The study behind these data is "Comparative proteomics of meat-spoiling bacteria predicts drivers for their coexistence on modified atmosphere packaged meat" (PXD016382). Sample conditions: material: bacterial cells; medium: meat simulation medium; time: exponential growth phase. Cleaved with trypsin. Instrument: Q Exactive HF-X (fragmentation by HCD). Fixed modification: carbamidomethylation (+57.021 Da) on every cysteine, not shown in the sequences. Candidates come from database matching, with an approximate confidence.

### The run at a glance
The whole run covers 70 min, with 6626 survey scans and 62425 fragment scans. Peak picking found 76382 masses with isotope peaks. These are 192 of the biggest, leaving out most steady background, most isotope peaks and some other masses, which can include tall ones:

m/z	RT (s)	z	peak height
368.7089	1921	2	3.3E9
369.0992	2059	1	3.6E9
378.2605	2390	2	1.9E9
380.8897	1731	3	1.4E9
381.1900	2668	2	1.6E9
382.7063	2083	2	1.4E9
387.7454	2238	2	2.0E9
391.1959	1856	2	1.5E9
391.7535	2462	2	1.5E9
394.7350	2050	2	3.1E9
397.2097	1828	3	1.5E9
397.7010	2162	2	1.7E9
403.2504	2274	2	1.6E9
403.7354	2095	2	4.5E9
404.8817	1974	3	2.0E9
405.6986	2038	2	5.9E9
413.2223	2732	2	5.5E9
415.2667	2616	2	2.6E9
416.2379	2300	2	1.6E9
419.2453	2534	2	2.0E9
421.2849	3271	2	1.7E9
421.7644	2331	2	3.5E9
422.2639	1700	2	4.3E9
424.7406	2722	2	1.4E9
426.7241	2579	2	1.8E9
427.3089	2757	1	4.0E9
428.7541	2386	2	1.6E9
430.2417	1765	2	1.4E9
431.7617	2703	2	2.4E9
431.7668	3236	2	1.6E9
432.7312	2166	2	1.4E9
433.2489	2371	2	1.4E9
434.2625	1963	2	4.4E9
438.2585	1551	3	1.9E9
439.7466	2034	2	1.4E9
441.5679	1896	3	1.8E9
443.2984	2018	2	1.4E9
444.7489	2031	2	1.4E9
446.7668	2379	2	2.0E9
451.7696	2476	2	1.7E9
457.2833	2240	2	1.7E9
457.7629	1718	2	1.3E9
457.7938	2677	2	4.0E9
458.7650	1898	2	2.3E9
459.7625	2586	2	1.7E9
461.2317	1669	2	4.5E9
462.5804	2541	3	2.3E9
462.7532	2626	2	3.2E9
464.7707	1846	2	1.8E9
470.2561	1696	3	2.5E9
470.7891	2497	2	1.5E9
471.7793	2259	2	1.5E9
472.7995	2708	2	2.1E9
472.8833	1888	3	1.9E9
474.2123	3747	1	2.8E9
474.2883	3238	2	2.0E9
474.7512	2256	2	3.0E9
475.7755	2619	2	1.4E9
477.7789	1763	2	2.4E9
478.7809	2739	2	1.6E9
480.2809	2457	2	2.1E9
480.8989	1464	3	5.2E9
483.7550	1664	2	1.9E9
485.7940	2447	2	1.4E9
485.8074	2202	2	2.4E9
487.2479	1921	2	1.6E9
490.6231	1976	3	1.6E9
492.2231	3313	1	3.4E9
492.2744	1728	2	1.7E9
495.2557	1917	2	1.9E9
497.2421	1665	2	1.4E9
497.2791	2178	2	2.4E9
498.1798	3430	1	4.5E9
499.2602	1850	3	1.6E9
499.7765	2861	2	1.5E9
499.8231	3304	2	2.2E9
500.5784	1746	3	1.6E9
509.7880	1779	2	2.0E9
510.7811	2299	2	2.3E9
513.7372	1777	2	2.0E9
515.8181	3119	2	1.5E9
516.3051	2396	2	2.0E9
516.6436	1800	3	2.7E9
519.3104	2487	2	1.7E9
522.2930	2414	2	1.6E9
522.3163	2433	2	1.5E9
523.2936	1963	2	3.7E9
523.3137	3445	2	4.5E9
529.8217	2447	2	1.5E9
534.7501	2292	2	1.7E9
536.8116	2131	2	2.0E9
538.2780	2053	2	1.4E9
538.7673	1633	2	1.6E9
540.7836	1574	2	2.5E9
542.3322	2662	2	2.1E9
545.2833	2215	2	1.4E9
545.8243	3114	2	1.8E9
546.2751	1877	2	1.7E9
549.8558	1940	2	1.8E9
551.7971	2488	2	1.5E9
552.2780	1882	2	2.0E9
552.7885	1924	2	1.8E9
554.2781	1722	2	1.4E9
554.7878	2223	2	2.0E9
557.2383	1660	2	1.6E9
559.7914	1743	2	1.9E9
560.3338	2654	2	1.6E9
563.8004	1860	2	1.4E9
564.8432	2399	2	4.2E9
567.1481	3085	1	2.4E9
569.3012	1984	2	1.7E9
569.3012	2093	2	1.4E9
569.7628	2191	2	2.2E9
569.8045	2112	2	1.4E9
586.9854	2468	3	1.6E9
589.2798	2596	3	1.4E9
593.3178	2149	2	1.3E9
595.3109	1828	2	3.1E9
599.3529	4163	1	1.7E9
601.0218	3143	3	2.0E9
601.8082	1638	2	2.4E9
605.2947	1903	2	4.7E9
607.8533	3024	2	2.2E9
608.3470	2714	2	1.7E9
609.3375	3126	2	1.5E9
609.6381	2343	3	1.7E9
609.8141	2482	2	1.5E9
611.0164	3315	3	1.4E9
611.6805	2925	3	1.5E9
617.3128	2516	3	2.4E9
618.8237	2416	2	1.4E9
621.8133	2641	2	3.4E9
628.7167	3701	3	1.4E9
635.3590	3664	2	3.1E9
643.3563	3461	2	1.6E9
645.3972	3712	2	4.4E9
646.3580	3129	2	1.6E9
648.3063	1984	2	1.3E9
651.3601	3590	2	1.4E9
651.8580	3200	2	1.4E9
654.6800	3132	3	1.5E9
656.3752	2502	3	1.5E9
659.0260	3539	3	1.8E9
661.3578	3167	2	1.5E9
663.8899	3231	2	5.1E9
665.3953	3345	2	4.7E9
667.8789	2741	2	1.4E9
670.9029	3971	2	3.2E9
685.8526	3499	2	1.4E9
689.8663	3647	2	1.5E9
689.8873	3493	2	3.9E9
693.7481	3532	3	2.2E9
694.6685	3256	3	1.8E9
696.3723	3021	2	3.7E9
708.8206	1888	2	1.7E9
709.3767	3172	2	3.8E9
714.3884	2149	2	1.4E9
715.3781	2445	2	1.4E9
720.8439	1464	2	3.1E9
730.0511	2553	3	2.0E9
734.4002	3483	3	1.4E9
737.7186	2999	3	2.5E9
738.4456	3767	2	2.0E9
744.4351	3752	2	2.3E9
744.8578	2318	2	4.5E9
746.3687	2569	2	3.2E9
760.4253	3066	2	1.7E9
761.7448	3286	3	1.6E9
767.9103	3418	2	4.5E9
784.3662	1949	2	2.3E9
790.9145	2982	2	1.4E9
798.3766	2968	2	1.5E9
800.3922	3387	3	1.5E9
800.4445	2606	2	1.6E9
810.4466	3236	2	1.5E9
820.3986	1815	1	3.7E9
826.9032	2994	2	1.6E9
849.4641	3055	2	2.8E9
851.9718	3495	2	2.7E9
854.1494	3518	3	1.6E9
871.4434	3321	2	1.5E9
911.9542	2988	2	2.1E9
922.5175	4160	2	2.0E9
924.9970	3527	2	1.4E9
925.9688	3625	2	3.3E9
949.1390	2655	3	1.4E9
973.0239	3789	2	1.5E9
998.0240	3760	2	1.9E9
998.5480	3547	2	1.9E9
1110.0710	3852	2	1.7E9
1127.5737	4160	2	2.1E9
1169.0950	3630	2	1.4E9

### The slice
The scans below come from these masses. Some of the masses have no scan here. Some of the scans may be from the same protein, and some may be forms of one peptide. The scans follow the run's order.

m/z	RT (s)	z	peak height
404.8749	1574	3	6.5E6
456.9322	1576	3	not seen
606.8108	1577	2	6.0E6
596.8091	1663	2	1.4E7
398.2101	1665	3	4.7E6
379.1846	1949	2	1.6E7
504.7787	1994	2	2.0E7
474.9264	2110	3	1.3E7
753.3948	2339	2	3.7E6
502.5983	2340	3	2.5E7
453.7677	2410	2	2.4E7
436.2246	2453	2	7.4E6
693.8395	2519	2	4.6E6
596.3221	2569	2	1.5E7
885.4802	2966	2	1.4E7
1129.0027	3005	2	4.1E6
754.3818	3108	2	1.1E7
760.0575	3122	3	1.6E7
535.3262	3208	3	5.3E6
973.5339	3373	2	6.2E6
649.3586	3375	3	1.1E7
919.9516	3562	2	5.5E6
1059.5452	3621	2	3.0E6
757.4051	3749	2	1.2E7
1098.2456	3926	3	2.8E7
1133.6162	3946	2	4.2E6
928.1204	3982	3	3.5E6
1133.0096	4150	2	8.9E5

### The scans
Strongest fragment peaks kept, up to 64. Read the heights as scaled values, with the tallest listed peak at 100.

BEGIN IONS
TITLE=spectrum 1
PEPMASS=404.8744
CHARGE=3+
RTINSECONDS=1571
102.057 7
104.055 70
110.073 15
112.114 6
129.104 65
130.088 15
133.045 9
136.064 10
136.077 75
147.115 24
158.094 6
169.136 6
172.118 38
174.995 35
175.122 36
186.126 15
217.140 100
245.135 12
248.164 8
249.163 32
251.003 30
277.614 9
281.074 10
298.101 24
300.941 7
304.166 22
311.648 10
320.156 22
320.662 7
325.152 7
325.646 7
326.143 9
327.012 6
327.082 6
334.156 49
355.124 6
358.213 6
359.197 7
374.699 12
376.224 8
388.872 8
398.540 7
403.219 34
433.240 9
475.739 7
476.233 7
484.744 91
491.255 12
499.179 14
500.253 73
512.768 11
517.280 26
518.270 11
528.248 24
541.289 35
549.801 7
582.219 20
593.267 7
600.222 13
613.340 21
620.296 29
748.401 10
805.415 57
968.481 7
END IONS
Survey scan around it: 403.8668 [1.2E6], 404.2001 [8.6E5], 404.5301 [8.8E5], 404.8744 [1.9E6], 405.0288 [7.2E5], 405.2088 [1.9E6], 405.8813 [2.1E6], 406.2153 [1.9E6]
Leading candidate: MLYGKEDQTK
Posterior probability: 0.99
Alternative assignments: nothing close
Labelled peaks: 102.06 is E immonium, 104.06 is M immonium, 129.10 is y1-H2O, 130.09 is y1-NH3, 136.08 is Y immonium, 147.12 is y1, 186.13 is internal GK, 217.14 is a2, 245.14 is b2, 248.16 is y2, 358.21 is y3-H2O, 359.20 is y3-NH3, 374.70 is y6++, 376.22 is y3, 475.74 is y8-H2O++, 476.23 is y8-NH3++, 484.74 is y8++, 491.26 is y4, 541.29 is y9++, 620.30 is y5, 748.40 is y6, 805.42 is y7, 968.48 is y8

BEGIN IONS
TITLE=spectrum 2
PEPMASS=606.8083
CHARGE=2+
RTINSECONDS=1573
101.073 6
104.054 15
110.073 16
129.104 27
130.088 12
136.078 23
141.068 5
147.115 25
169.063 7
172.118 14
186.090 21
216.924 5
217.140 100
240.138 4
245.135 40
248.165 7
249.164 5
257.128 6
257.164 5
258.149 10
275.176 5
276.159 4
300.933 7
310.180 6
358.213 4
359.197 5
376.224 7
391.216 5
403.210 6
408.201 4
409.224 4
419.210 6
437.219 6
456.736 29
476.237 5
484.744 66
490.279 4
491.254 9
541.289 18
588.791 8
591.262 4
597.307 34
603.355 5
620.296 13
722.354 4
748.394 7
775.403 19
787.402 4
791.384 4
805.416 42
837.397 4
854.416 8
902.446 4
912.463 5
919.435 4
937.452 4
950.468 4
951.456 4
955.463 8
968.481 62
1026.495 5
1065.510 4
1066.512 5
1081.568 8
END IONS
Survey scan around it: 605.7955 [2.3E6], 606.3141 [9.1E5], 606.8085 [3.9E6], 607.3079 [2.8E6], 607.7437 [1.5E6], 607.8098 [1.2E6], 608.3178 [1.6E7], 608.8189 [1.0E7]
The same neutral mass as scan 1, in a different charge state and at about the same time. Recurring here: that scan's y3, y4, y5, y6, y7, y8, y8++ and y9++.
Leading candidate: MLYGKEDQTK
Posterior probability: 0.99
Alternative assignments: nothing close
Labelled peaks: 101.07 is Q immonium, 104.05 is M immonium, 129.10 is y1-H2O, 130.09 is y1-NH3, 136.08 is Y immonium, 147.12 is y1, 217.14 is a2, 240.14 is internal KE-H2O, 245.14 is b2, 248.17 is y2, 258.15 is internal KE, 358.21 is y3-H2O, 359.20 is y3-NH3, 376.22 is y3, 403.21 is y7++, 408.20 is b3, 484.74 is y8++, 491.25 is y4, 541.29 is y9++, 620.30 is y5, 748.39 is y6, 787.40 is y7-H2O, 805.42 is y7, 837.40 is b7, 950.47 is y8-H2O, 951.46 is y8-NH3, 968.48 is y8, 1066.51 is b9, 1081.57 is y9

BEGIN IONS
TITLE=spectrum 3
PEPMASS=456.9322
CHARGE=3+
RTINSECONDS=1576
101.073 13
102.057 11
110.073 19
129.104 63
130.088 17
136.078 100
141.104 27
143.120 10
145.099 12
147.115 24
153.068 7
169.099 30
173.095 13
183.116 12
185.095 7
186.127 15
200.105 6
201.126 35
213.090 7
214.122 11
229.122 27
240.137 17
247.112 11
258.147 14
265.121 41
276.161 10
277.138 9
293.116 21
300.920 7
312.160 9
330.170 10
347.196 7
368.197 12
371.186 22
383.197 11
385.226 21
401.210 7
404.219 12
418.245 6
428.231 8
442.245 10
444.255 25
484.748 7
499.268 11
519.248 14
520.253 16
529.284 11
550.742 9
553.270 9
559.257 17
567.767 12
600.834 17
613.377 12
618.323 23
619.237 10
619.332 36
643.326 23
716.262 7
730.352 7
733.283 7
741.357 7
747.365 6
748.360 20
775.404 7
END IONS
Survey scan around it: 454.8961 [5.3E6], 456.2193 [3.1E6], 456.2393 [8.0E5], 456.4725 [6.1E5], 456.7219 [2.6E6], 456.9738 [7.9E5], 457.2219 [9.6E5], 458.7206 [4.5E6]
Leading candidate: LKNVASINTSGHK
Posterior probability: 0.35
Alternative assignments: other, probability 0.65
Labelled peaks: 110.07 is H immonium, 130.09 is y1-NH3, 147.12 is y1, 428.23 is y4, 613.38 is b6, 619.33 is y12-H2O++, 643.33 is y6

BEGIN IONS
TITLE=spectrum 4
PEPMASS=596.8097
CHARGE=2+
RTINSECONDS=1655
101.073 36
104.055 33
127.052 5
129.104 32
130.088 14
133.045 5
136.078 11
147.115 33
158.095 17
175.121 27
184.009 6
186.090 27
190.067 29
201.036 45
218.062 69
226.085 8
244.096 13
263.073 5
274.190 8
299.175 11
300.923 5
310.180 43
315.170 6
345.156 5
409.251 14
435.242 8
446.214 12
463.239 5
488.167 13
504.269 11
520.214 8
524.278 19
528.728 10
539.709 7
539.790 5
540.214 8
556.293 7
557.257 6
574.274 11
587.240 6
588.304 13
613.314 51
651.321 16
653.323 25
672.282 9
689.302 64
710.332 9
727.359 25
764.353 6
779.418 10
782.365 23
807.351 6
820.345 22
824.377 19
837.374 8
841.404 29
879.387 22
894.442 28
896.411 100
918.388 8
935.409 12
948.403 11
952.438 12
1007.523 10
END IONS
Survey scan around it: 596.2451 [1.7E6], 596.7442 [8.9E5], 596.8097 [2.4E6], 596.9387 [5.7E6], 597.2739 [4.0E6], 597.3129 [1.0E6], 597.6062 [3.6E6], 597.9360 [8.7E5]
Leading candidate: NAIDKSEYPR
Posterior probability: 0.99
Alternative assignments: nothing close
Labelled peaks: 136.08 is Y immonium, 158.10 is a2, 175.12 is y1, 186.09 is b2, 299.18 is b3, 315.17 is b6++, 435.24 is y3, 504.27 is y8++, 539.79 is y9++, 588.30 is parent-NH3++, 651.32 is y5, 779.42 is y6, 894.44 is y7, 1007.52 is y8

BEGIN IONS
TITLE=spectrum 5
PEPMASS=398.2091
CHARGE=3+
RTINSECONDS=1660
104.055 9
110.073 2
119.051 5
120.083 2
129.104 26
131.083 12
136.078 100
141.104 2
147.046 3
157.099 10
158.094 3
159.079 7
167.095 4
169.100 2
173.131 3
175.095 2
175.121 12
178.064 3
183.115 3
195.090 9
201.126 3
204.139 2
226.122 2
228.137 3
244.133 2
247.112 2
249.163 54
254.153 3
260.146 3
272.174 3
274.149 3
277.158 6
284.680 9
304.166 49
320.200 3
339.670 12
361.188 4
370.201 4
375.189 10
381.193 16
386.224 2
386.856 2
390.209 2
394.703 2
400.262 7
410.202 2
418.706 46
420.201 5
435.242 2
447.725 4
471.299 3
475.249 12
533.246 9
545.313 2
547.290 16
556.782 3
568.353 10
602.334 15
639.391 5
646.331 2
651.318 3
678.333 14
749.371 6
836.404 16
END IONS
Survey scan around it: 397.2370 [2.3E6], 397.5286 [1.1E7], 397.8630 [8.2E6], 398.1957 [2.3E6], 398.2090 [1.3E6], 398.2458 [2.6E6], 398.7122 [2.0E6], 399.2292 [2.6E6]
The same neutral mass as scan 4, in a different charge state and at about the same time. The peaks in common include scan 4's y1, y3 and y5.
Leading candidate: NAIDKSEYPR
Posterior probability: 0.99
Alternative assignments: nothing close
Labelled peaks: 136.08 is Y immonium, 158.09 is a2, 175.12 is y1, 272.17 is y2, 390.21 is y6++, 435.24 is y3, 447.73 is y7++, 651.32 is y5

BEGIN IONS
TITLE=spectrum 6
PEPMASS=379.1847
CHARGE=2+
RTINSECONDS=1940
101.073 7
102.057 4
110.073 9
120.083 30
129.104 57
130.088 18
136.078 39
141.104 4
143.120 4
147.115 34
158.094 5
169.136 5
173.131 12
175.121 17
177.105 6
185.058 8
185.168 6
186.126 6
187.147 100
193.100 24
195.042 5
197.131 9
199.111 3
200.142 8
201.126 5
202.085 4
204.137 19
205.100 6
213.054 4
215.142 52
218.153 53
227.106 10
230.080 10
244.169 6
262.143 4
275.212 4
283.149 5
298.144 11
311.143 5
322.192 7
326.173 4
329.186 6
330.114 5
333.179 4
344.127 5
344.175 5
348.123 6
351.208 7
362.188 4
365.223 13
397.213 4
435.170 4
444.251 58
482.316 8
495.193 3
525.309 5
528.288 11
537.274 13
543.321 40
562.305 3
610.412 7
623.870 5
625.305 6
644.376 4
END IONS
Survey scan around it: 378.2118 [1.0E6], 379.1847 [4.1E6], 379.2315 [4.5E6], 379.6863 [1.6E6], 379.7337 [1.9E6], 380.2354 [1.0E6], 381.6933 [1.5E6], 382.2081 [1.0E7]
Leading candidate: GYGFADK
Posterior probability: 0.95
Alternative assignments: nothing close
Labelled peaks: 120.08 is F immonium, 130.09 is y1-NH3, 136.08 is Y immonium, 147.12 is y1, 193.10 is a2, 262.14 is y2, 333.18 is y3, 537.27 is y5

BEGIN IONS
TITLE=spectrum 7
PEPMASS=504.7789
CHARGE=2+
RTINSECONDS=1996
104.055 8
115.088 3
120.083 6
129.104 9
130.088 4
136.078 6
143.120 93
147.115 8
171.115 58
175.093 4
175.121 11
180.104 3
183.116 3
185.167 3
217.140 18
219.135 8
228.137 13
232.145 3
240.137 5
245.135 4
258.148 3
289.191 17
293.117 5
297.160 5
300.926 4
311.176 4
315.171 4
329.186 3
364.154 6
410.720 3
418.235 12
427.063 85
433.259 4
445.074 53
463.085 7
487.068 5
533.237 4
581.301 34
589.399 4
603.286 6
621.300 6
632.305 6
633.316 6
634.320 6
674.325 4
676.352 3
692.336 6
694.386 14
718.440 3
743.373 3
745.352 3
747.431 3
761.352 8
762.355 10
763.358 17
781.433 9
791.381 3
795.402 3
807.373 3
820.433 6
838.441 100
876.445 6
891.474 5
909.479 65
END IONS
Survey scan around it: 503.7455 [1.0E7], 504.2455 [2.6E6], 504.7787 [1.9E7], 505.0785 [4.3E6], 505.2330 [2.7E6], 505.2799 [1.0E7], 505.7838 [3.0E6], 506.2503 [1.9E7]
Leading candidate: VAGSIYEAAK
Posterior probability: 0.99
Alternative assignments: nothing close
Labelled peaks: 129.10 is y1-H2O, 130.09 is y1-NH3, 136.08 is Y immonium, 143.12 is a2, 147.12 is y1, 171.12 is b2, 228.14 is b3, 240.14 is internal GSI-H2O, 258.15 is internal GSI, 289.19 is y3, 293.12 is internal YE, 297.16 is b4-H2O, 315.17 is b4, 329.19 is internal AGSI, 364.15 is internal YEA, 410.72 is y8-H2O++, 418.24 is y4, 581.30 is y5, 694.39 is y6, 820.43 is y8-H2O, 838.44 is y8, 891.47 is y9-H2O, 909.48 is y9

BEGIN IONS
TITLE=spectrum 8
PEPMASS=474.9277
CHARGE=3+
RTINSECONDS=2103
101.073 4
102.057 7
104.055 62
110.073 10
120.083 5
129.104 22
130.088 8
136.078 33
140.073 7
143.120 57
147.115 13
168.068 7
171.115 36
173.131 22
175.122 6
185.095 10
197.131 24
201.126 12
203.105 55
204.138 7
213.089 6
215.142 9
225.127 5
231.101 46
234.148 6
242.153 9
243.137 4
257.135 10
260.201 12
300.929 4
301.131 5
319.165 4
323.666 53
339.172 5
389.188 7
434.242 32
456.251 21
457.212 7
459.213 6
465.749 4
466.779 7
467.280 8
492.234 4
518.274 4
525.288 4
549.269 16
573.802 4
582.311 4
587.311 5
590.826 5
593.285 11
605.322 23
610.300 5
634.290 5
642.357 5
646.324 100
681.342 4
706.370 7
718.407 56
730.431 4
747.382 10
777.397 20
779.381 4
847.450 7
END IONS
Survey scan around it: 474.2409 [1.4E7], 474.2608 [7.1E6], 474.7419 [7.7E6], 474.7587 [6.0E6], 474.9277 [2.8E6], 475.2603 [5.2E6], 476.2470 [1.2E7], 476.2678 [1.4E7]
Leading candidate: ELNQAHVLFHSK
Posterior probability: 0.90
Alternative assignments: nothing close
Labelled peaks: 101.07 is Q immonium, 102.06 is a1, 110.07 is H immonium, 120.08 is F immonium, 129.10 is y1-H2O, 130.09 is y1-NH3, 147.12 is y1, 215.14 is a2, 225.13 is b2-H2O, 234.15 is y2, 243.14 is b2, 339.17 is b3-H2O, 434.24 is y7++, 518.27 is y4, 525.29 is y9-NH3++, 582.31 is y10-NH3++, 590.83 is y10++, 730.43 is y6
Probable second peptide in the scan: GIALTTEDK (2+), giving 171.12 is b2, 242.15 is b3, 492.23 is y4, 593.29 is y5, 706.37 is y6

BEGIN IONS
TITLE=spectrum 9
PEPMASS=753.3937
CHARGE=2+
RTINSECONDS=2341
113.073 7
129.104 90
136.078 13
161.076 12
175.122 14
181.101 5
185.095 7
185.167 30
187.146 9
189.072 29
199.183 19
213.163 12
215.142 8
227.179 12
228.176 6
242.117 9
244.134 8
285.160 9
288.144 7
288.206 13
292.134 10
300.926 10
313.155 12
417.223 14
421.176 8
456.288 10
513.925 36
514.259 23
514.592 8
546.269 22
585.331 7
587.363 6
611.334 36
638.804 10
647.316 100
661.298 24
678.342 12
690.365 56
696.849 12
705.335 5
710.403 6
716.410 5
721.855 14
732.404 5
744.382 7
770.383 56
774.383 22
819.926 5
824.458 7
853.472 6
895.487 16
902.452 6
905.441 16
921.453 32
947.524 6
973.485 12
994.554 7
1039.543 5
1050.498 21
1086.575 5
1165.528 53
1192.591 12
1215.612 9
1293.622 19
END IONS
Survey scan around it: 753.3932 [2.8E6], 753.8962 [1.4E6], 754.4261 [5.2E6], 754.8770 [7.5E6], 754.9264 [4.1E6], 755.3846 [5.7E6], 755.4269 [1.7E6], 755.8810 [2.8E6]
Leading candidate: LVKDEFLDEGNAR
Posterior probability: 0.99
Alternative assignments: nothing close
Labelled peaks: 175.12 is y1, 185.17 is a2, 213.16 is b2, 417.22 is y4, 456.29 is b4, 546.27 is y5, 585.33 is b5, 638.80 is y11-NH3++, 647.32 is y11++, 661.30 is y6, 696.85 is y12++, 732.40 is b6, 744.38 is parent-H2O++, 774.38 is y7, 921.45 is y8, 1050.50 is y9, 1165.53 is y10, 1293.62 is y11

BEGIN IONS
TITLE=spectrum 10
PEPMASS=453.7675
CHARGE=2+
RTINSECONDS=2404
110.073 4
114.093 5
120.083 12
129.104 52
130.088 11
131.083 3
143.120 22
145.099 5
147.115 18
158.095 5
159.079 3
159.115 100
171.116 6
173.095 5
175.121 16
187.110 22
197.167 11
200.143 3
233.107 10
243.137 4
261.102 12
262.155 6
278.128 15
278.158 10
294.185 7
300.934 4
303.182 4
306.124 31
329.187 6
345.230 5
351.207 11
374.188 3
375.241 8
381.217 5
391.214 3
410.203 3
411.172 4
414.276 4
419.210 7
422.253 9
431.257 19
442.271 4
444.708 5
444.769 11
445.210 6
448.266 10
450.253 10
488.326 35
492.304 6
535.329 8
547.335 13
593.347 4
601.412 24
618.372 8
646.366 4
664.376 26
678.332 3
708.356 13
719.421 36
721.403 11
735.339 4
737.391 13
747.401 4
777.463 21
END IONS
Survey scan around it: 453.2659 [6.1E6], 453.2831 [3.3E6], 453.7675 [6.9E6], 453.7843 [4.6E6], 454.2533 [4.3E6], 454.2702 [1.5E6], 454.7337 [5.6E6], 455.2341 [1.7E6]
Leading candidate: SVTAVGIMK picked at isotope +1
Posterior probability: 0.99
Alternative assignments: nothing close
Labelled peaks: 129.10 is y1-H2O, 130.09 is y1-NH3, 147.12 is y1, 159.12 is a2, 187.11 is b2, 278.16 is y2, 329.19 is internal TAVG, 351.21 is y7-H2O++, 448.27 is y4, 547.34 is y5, 618.37 is y6, 719.42 is y7

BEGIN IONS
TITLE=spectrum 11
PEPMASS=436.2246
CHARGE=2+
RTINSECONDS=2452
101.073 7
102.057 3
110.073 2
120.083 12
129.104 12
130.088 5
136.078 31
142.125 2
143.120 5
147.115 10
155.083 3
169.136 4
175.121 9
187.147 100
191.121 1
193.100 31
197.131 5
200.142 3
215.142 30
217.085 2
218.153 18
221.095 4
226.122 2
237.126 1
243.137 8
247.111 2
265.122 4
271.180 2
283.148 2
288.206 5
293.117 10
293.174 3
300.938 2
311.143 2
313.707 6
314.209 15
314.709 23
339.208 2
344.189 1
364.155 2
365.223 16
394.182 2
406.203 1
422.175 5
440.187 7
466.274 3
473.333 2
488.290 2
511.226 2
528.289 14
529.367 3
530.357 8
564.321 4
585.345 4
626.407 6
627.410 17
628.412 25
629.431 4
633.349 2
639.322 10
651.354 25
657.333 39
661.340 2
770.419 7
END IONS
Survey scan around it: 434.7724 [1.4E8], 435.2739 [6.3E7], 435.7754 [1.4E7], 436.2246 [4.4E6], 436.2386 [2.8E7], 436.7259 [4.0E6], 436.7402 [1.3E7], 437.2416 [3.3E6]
Leading candidate: GYSEFIR
Posterior probability: 0.50
Alternative assignments: other, probability 0.50
Labelled peaks: 102.06 is E immonium, 120.08 is F immonium, 136.08 is Y immonium, 175.12 is y1, 193.10 is a2, 221.10 is b2, 271.18 is y2-NH3, 288.21 is y2, 364.16 is internal SEF, 564.32 is y4, 633.35 is y5-H2O, 651.35 is y5
Probable second peptide in the scan: TLEYFAK (2+), giving 147.12 is y1, 215.14 is b2, 218.15 is y2, 344.19 is b3, 365.22 is y3, 528.29 is y4, 657.33 is y5, 770.42 is y6

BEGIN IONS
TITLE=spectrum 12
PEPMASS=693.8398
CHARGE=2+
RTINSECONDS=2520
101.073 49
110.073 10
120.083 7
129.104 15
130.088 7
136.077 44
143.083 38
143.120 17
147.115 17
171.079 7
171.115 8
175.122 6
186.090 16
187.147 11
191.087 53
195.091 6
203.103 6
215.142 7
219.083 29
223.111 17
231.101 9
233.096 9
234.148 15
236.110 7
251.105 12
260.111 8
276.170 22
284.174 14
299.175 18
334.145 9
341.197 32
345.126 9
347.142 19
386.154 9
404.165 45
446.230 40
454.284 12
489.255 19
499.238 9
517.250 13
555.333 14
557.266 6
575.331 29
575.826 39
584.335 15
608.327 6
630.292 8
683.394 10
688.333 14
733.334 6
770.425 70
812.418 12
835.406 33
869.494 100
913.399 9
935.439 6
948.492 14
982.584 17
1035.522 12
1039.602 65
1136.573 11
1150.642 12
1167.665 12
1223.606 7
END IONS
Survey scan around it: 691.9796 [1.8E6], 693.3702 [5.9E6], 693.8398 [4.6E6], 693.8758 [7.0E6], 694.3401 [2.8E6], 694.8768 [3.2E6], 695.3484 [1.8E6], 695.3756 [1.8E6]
Leading candidate: YSTSLFNQPDSK
Posterior probability: 0.99
Alternative assignments: nothing close
Labelled peaks: 101.07 is Q immonium, 120.08 is F immonium, 129.10 is y1-H2O, 130.09 is y1-NH3, 136.08 is Y immonium, 147.12 is y1, 223.11 is a2, 233.10 is b2-H2O, 234.15 is y2, 251.11 is b2, 334.15 is b3-H2O, 446.23 is y4, 557.27 is y5-NH3, 688.33 is y6, 835.41 is y7, 948.49 is y8, 1035.52 is y9, 1136.57 is y10, 1223.61 is y11
Probable second peptide in the scan: SMQGIVSQTIGHK (2+), giving 219.08 is b2, 284.17 is y2, 341.20 is y3, 347.14 is b3, 404.17 is b4, 454.28 is y4, 517.25 is b5, 555.33 is y5, 683.39 is y6, 770.43 is y7, 869.49 is y8, 982.58 is y9, 1039.60 is y10, 1167.67 is y11

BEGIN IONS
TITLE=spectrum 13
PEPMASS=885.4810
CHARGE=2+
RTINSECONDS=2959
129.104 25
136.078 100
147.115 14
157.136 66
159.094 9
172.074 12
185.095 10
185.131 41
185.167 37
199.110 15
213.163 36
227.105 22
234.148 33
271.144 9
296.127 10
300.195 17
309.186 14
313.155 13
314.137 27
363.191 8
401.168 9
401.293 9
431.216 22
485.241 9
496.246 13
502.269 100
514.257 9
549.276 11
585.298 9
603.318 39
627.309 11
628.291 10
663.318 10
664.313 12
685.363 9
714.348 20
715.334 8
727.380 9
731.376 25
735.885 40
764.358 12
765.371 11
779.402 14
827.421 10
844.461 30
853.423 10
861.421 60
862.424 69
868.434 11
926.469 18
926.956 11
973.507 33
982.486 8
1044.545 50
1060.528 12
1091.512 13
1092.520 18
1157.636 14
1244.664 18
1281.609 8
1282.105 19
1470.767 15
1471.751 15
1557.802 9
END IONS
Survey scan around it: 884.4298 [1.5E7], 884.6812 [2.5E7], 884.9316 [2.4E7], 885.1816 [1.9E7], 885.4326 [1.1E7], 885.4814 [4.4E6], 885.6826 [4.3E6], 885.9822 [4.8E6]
Leading candidate: LVSPESLAEIQTPGNSK
Posterior probability: 0.99
Alternative assignments: nothing close
Labelled peaks: 129.10 is y1-H2O, 147.12 is y1, 157.14 is internal LA-CO, 172.07 is internal GN, 185.10 is internal SP, 185.13 is internal LA, 185.17 is a2, 199.11 is internal TP, 213.16 is b2, 227.11 is internal PE, 234.15 is y2, 296.13 is internal SPE-H2O, 300.20 is b3, 314.14 is internal SPE, 485.24 is y5-NH3, 502.27 is y5, 514.26 is y10-NH3++, 603.32 is y6, 627.31 is internal PESLAE, 714.35 is y7-NH3, 731.38 is y7, 735.89 is y14++, 779.40 is y15++, 844.46 is y8, 973.51 is y9, 1044.55 is y10, 1157.64 is y11, 1244.66 is y12, 1470.77 is y14, 1557.80 is y15

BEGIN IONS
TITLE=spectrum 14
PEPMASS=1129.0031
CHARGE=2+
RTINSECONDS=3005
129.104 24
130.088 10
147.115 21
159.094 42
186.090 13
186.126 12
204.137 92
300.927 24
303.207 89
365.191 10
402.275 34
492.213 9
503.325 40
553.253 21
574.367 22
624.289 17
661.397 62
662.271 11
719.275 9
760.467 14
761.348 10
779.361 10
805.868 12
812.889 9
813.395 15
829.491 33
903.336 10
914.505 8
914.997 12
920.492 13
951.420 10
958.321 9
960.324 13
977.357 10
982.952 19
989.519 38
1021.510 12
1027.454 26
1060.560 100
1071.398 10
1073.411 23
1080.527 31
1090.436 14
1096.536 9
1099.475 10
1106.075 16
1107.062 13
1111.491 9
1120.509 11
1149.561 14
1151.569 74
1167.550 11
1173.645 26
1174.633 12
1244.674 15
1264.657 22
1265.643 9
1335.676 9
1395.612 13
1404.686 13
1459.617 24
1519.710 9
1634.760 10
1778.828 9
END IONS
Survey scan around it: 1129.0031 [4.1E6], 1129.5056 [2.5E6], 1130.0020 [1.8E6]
Leading candidate: SYTGTSTVGSSEACMLAGMAM[Oxidation]K picked at isotope +1
Posterior probability: 0.75
Alternative assignments: SYTGTSTVGSSEACMLAGM[Oxidation]AMK picked at isotope +1, probability 0.15
Labelled peaks under the best match: 129.10 is y1-H2O, 130.09 is y1-NH3, 147.12 is y1, 365.19 is y3, 492.21 is b5-H2O, 553.25 is y5, 624.29 is y6, 779.36 is b8-H2O, 1099.48 is y10, 1395.61 is y14-CH4SO, 1459.62 is y14

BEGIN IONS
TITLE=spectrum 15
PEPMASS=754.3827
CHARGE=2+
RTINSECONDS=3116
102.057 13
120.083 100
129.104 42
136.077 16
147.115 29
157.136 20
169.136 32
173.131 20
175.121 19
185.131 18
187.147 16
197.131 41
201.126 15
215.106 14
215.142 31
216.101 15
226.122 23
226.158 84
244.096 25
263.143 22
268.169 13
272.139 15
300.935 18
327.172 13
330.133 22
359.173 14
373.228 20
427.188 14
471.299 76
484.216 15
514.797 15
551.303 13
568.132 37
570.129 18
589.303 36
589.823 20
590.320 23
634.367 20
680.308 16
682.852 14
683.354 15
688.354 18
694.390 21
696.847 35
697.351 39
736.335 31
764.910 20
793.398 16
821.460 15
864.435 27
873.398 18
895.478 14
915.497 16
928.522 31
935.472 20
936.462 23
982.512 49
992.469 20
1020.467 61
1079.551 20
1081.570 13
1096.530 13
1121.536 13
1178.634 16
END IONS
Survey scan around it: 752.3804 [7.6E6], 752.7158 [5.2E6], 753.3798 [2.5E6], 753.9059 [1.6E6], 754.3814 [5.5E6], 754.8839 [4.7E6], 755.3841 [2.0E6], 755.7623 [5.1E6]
Leading candidate: VDDPVSNFYPNLK
Posterior probability: 0.99
Alternative assignments: nothing close
Labelled peaks: 120.08 is F immonium, 129.10 is y1-H2O, 136.08 is Y immonium, 147.12 is y1, 215.11 is b2, 330.13 is b3, 427.19 is b4, 471.30 is y4, 589.82 is y10++, 590.32 is y10++ 13C, 634.37 is y5, 895.48 is y7, 982.51 is y8, 1081.57 is y9, 1178.63 is y10

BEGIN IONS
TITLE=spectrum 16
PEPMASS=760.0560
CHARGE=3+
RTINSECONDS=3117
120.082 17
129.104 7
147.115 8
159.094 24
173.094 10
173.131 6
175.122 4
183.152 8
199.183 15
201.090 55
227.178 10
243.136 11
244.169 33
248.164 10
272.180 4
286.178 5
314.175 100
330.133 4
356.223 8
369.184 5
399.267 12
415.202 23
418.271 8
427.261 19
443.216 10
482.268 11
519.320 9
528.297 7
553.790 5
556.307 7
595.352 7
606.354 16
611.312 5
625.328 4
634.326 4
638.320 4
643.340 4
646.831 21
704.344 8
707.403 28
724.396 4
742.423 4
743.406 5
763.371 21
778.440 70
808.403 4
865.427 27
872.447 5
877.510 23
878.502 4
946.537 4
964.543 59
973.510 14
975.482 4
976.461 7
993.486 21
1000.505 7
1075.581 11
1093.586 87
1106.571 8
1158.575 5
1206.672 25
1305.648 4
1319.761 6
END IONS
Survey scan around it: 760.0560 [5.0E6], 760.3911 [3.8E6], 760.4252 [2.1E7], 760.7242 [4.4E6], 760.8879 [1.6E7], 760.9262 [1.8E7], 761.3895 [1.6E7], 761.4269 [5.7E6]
Leading candidate: KNDYLEPIFGTGAEEQEIPK
Posterior probability: 0.90
Alternative assignments: nothing close
Labelled peaks: 120.08 is F immonium, 129.10 is y1-H2O, 147.12 is y1, 244.17 is y2, 634.33 is b5, 743.41 is y6, 763.37 is b6, 872.45 is y7, 973.51 is b8, 1000.51 is y9, 1158.58 is y11, 1305.65 is y12
Probable second peptide in the scan: AELIESVATSTGLTK (2+), giving 201.09 is b2, 248.16 is y2, 314.18 is b3, 418.27 is y4, 427.26 is b4, 519.32 is y5, 556.31 is b5, 606.35 is y6, 643.34 is b6, 707.40 is y7, 778.44 is y8, 877.51 is y9, 964.54 is y10, 1093.59 is y11, 1206.67 is y12, 1319.76 is y13

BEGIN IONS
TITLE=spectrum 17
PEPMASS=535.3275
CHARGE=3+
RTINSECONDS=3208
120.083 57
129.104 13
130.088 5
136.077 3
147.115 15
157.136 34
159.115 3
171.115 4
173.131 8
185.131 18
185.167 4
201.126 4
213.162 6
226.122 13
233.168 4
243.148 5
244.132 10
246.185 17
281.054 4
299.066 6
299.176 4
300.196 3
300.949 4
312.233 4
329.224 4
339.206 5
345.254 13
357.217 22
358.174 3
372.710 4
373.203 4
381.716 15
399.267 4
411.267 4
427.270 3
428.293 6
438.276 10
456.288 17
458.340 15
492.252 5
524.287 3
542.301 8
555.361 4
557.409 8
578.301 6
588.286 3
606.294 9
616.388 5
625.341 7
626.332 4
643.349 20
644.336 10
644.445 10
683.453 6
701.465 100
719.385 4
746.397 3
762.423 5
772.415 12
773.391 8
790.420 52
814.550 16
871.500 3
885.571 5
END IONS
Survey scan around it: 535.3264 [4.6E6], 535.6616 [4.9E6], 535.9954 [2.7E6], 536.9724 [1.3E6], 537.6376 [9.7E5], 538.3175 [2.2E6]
Leading candidate: ALNKDTFIGSVLVVK
Posterior probability: 0.99
Alternative assignments: nothing close
Labelled peaks: 120.08 is F immonium, 129.10 is y1-H2O, 130.09 is y1-NH3, 147.12 is y1, 157.14 is a2, 171.12 is internal IG, 173.13 is y3++, 185.13 is b2, 185.17 is internal VL-CO, 213.16 is internal VL, 243.15 is internal NK, 244.13 is internal KD, 246.19 is y2, 299.18 is b3, 300.20 is internal SVL, 312.23 is internal VLV, 345.25 is y3, 357.22 is internal IGSV, 358.17 is internal NKD, 399.27 is y8-NH3++, 427.27 is b4, 458.34 is y4, 492.25 is internal KDTF, 524.29 is b10++, 542.30 is b5, 557.41 is y5, 625.34 is b6-H2O, 643.35 is b6, 644.45 is y6, 683.45 is y7-H2O, 701.47 is y7, 762.42 is a7, 772.42 is b7-H2O, 773.39 is b7-NH3, 790.42 is b7, 814.55 is y8

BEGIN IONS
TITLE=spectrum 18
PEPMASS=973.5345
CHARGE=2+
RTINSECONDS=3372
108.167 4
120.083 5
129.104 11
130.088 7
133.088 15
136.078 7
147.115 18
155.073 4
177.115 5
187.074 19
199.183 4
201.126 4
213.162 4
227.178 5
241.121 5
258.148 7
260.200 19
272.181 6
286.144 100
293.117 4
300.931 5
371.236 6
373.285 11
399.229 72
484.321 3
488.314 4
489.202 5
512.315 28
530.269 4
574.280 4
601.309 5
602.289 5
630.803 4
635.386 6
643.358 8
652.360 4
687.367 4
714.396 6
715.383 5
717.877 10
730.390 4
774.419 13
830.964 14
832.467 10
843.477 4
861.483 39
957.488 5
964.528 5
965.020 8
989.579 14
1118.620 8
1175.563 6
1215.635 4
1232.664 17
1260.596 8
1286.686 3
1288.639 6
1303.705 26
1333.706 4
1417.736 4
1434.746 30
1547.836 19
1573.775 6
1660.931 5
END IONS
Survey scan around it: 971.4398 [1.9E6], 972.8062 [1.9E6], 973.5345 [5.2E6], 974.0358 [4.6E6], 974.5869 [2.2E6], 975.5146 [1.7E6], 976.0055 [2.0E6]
Leading candidate: DAVIIMANEKPEFDILK
Posterior probability: 0.99
Alternative assignments: nothing close
Labelled peaks: 120.08 is F immonium, 129.10 is y1-H2O, 130.09 is y1-NH3, 147.12 is y1, 187.07 is b2, 199.18 is internal II-CO, 213.16 is internal VI, 227.18 is internal II, 258.15 is a3, 260.20 is y2, 286.14 is b3, 371.24 is a4, 373.29 is y3, 399.23 is b4, 484.32 is a5, 488.31 is y4, 489.20 is internal PEFD, 512.32 is b5, 602.29 is internal PEFDI, 635.39 is y5, 643.36 is b6, 652.36 is y11++, 714.40 is b7, 717.88 is y12++, 774.42 is y13++, 830.96 is y14++, 843.48 is y7-H2O, 861.48 is y7, 957.49 is b9, 964.53 is parent-H2O++, 965.02 is parent-NH3++, 989.58 is y8, 1118.62 is y9, 1215.64 is y10-NH3, 1232.66 is y10, 1286.69 is y11-NH3, 1303.71 is y11, 1434.75 is y12, 1547.84 is y13, 1573.78 is b14, 1660.93 is y14

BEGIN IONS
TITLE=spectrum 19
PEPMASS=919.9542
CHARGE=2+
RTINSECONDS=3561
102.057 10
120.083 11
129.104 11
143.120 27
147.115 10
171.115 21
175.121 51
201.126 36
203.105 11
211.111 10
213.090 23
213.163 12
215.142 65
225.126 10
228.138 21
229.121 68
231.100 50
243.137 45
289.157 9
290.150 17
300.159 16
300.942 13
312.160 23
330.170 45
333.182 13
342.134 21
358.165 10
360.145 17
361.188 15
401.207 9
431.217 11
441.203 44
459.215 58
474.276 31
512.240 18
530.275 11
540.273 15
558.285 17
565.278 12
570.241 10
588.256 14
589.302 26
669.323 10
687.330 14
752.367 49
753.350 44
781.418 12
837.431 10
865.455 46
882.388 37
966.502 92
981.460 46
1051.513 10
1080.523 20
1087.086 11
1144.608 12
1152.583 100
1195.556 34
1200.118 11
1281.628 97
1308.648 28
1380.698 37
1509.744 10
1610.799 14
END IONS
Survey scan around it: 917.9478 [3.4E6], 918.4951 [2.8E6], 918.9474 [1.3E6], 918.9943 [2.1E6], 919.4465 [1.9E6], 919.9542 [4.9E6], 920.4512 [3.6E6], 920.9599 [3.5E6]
Leading candidate: VETEVEWTLYDLADR
Posterior probability: 0.99
Alternative assignments: nothing close
Labelled peaks: 102.06 is E immonium, 175.12 is y1, 201.13 is a2, 203.11 is internal ET-CO, 211.11 is b2-H2O, 213.09 is internal ET-H2O, 215.14 is internal TL, 229.12 is b2, 231.10 is internal ET, 290.15 is y2, 312.16 is b3-H2O, 330.17 is b3, 342.13 is internal ETE-H2O, 358.17 is internal EVE, 360.15 is internal ETE, 361.19 is y3, 431.22 is a4, 441.20 is b4-H2O, 459.22 is b4, 474.28 is y4, 540.27 is b5-H2O, 558.29 is b5, 589.30 is y5, 669.32 is b6-H2O, 687.33 is b6, 752.37 is y6, 865.46 is y7, 966.50 is y8, 1152.58 is y9, 1281.63 is y10, 1380.70 is y11, 1509.74 is y12, 1610.80 is y13
Probable second peptide in the scan: GIETELDVVEGMQFDR (2+), giving 171.12 is b2, 300.16 is b3, 401.21 is b4, 565.28 is y4, 753.35 is y6, 882.39 is y7, 981.46 is y8, 1080.52 is y9, 1195.56 is y10, 1308.65 is y11

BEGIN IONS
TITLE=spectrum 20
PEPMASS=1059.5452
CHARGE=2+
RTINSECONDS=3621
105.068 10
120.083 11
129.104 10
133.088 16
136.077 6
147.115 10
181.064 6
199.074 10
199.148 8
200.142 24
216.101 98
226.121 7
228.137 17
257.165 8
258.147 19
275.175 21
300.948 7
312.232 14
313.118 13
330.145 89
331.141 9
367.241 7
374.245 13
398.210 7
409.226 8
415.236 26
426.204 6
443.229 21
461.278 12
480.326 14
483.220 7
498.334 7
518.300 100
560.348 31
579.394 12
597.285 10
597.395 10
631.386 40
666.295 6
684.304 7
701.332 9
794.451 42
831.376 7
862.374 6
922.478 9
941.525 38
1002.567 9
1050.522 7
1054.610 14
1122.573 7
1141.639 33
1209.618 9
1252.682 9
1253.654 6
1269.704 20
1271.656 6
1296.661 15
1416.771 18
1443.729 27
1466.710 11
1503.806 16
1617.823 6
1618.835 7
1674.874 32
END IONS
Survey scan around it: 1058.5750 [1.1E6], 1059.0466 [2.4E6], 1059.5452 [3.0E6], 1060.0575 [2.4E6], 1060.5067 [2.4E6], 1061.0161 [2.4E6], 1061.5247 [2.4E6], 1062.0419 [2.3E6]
Leading candidate: SQNIGNSFQSLFYIGSVQK picked at isotope +1
Posterior probability: 0.65
Alternative assignments: SQNIGN[Deamidated]SFQSLFYIGSVQK, probability 0.20
Labelled peaks under the best match: 120.08 is F immonium, 129.10 is y1-H2O, 136.08 is Y immonium, 147.12 is y1, 199.07 is b2-NH3, 200.14 is internal NI-CO, 216.10 is b2, 228.14 is internal NI, 257.17 is y2-H2O, 258.15 is y2-NH3, 275.18 is y2, 313.12 is b3-NH3, 330.15 is b3, 374.25 is y3, 415.24 is a4, 426.20 is b4-NH3, 443.23 is b4, 461.28 is y4, 518.30 is y5, 631.39 is y6, 684.30 is b7-NH3, 701.33 is b7, 794.45 is y7, 831.38 is b8-NH3, 941.53 is y8, 1054.61 is y9, 1141.64 is y10, 1252.68 is y11-NH3, 1269.70 is y11, 1416.77 is y12, 1503.81 is y13, 1674.87 is y15

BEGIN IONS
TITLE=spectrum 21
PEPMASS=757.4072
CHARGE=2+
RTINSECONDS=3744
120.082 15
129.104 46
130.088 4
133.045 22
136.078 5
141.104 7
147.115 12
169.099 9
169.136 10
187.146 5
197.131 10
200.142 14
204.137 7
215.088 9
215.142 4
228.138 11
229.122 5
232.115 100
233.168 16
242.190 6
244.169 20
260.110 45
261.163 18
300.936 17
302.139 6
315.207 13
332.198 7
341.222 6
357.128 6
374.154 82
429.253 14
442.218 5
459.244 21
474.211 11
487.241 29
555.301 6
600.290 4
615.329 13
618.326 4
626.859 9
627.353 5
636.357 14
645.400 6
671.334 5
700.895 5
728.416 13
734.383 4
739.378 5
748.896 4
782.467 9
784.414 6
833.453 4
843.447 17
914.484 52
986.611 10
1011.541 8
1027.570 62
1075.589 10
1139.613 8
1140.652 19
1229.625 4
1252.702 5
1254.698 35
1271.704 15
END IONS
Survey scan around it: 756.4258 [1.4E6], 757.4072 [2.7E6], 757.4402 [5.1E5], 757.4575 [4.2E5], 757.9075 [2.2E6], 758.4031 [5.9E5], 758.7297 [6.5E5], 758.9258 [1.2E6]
Leading candidate: CVNILADLWNAPK
Posterior probability: 0.99
Alternative assignments: nothing close
Labelled peaks: 129.10 is y1-H2O, 130.09 is y1-NH3, 133.05 is a1, 141.10 is internal AP-CO, 147.12 is y1, 169.10 is internal AP, 200.14 is internal NI-CO, 228.14 is internal NI, 229.12 is internal DL, 232.12 is a2, 244.17 is y2, 260.11 is b2, 315.21 is y3, 341.22 is internal NIL, 357.13 is b3-NH3, 374.15 is b3, 429.25 is y4, 459.24 is a4, 487.24 is b4, 615.33 is y5, 728.42 is y6, 748.90 is parent-NH3++, 843.45 is y7, 914.48 is y8, 1027.57 is y9, 1140.65 is y10, 1254.70 is y11
Probable second peptide in the scan: KIPVLEVVMDELK (2+), giving 242.19 is b2, 734.38 is y6, 833.45 is y7, 1075.59 is y9, 1271.70 is y11

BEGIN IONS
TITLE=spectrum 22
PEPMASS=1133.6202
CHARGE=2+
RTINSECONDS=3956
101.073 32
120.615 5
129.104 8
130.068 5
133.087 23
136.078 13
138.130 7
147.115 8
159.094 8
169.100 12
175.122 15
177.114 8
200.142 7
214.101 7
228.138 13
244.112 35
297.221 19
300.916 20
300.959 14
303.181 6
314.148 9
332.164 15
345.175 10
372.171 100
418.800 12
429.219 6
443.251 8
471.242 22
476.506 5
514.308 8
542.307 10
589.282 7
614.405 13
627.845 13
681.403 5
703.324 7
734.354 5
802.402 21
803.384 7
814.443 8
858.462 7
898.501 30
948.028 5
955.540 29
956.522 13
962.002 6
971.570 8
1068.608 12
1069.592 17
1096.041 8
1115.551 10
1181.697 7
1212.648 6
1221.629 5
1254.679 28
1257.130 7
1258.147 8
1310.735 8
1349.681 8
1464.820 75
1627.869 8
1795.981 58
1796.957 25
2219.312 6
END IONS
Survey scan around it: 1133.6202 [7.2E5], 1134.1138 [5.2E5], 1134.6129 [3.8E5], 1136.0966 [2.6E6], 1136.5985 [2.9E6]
Leading candidate: GWQVPAYPLPADLEDVLVQR
Posterior probability: 0.90
Alternative assignments: nothing close
Labelled peaks: 101.07 is Q immonium, 136.08 is Y immonium, 159.09 is W immonium, 169.10 is internal PA, 175.12 is y1, 200.14 is internal QV-CO, 228.14 is internal QV, 244.11 is b2, 303.18 is y2, 332.16 is internal PAY, 372.17 is b3, 429.22 is internal PAYP, 471.24 is b4, 542.31 is internal PAYPL, 614.41 is y5, 627.85 is y11++, 802.40 is b7, 814.44 is y14++, 858.46 is y7, 898.50 is y16++, 948.03 is y17++, 971.57 is y8, 1254.68 is y11, 1464.82 is y13, 1627.87 is y14, 1795.98 is y16

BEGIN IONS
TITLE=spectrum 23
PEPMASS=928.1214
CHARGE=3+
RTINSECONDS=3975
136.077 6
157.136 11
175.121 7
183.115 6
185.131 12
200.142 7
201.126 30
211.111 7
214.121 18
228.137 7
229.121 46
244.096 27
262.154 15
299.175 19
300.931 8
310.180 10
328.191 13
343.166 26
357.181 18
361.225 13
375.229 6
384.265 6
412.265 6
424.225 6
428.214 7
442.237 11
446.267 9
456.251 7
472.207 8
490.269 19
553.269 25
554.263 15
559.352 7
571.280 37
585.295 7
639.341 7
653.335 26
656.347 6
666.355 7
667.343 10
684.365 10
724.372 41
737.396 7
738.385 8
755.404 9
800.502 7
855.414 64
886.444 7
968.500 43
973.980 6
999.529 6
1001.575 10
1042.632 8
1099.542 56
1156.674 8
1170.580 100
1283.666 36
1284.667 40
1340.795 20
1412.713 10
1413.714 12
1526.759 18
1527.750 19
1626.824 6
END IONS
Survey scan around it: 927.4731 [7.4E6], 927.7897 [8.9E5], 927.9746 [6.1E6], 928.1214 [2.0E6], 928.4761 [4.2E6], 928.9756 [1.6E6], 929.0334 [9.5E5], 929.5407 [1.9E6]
Leading candidate: DSGQWHYSNDNYSLLAGIIEQVSGK picked at isotope +1
Posterior probability: 0.45
Alternative assignments: LEQASEVNEVLSIIDEADMSAYLNE, probability 0.05; other, probability 0.50
Labelled peaks under the best match: 136.08 is Y immonium, 1001.58 is y10

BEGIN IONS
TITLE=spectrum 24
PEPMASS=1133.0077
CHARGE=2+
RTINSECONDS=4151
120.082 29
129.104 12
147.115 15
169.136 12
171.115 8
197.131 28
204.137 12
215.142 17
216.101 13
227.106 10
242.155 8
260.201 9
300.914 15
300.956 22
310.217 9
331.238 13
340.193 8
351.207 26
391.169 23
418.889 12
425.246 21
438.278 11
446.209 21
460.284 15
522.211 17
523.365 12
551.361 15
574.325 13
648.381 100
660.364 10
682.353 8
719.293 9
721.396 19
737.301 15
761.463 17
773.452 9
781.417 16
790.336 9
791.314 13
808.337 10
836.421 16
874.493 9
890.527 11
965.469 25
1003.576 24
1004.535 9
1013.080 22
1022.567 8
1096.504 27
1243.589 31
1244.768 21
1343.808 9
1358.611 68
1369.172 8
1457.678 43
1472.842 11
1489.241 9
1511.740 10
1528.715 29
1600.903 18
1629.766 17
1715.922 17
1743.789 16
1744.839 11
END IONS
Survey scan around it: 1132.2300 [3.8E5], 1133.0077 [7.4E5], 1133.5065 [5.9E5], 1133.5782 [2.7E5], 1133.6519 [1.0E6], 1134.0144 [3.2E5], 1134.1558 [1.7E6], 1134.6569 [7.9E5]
Leading candidate: ADFGMNTAVDFMEDFNEALK
Posterior probability: 0.99
Alternative assignments: nothing close
Labelled peaks: 120.08 is F immonium, 129.10 is y1-H2O, 147.12 is y1, 171.12 is internal AV, 216.10 is internal NT, 260.20 is y2, 331.24 is y3, 391.17 is b4, 460.28 is y4, 522.21 is b5, 574.33 is y5, 719.29 is b7-H2O, 721.40 is y6, 737.30 is b7, 790.34 is b8-H2O, 791.31 is b8-NH3, 808.34 is b8, 836.42 is y7, 965.47 is y8, 1096.50 is y9, 1243.59 is y10, 1358.61 is y11, 1457.68 is y12, 1528.72 is y13, 1629.77 is y14, 1743.79 is y15

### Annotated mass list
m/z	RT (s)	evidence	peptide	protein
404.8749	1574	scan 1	MLYGKEDQTK	Glutamate decarboxylase (A0AAW9K1S3)
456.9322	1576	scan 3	LKNVASINTSGHK (only a guess)	Glutamate decarboxylase (A0AAW9K1S3), if the peptide is right
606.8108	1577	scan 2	MLYGKEDQTK	Glutamate decarboxylase (A0AAW9K1S3)
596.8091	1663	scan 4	NAIDKSEYPR	Glutamate decarboxylase (A0AAW9K1S3)
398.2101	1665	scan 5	NAIDKSEYPR	Glutamate decarboxylase (A0AAW9K1S3)
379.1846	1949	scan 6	GYGFADK	Serine hydrolase (A0AAW9JZ55)
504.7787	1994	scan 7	VAGSIYEAAK	Serine hydrolase (A0AAW9JZ55)
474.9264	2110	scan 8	ELNQAHVLFHSK	Glutamate decarboxylase (A0AAW9K1S3)
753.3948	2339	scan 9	LVKDEFLDEGNAR	Glutamate decarboxylase (A0AAW9K1S3)
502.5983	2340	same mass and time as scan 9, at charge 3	LVKDEFLDEGNAR	Glutamate decarboxylase (A0AAW9K1S3)
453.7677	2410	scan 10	SVTAVGIMK picked at isotope +1	Serine hydrolase (A0AAW9JZ55)
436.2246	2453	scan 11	GYSEFIR (only a guess)	Serine hydrolase (A0AAW9JZ55), if the peptide is right
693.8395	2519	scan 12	YSTSLFNQPDSK	Serine hydrolase (A0AAW9JZ55)
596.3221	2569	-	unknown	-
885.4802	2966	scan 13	LVSPESLAEIQTPGNSK	Serine hydrolase (A0AAW9JZ55)
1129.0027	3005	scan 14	SYTGTSTVGSSEACMLAGMAM[Oxidation]K picked at isotope +1 (site uncertain)	Glutamate decarboxylase (A0AAW9K1S3)
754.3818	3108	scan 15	VDDPVSNFYPNLK	Serine hydrolase (A0AAW9JZ55)
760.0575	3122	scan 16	KNDYLEPIFGTGAEEQEIPK	Glutamate decarboxylase (A0AAW9K1S3)
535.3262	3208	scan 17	ALNKDTFIGSVLVVK	Serine hydrolase (A0AAW9JZ55)
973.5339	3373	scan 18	DAVIIMANEKPEFDILK	Serine hydrolase (A0AAW9JZ55)
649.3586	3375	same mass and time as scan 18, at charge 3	DAVIIMANEKPEFDILK	Serine hydrolase (A0AAW9JZ55)
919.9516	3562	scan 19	VETEVEWTLYDLADR	Glutamate decarboxylase (A0AAW9K1S3)
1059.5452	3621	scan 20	SQNIGNSFQSLFYIGSVQK picked at isotope +1 (uncertain)	Serine hydrolase (A0AAW9JZ55)
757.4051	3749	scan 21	CVNILADLWNAPK	Glutamate decarboxylase (A0AAW9K1S3)
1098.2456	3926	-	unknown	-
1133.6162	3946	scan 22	GWQVPAYPLPADLEDVLVQR	Glutamate decarboxylase (A0AAW9K1S3)
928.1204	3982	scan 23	DSGQWHYSNDNYSLLAGIIEQVSGK picked at isotope +1 (only a guess)	Serine hydrolase (A0AAW9JZ55), if the peptide is right
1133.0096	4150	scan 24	ADFGMNTAVDFMEDFNEALK	Glutamate decarboxylase (A0AAW9K1S3)

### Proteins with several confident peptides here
- Scans 1, 2, 4, 5, 8, 9, 14, 16, 19, 21, 22 and 24: 10 peptides of Glutamate decarboxylase (RAK27_01765, A0AAW9K1S3). These scans cover residues 1-30, 46-58, 84-93, 101-113, 116-137, 383-397, 402-421 and 426-457 of its 467 residues. Scan 3 may belong here too.
- Scans 6, 7, 10, 12, 13, 15, 17, 18 and 20: 9 peptides of Serine hydrolase (RAK27_01975, A0AAW9JZ55). These scans cover residues 28-39, 103-117, 126-160, 169-181, 330-346 and 381-407 of its 412 residues. Scans 11 and 23 may belong here too.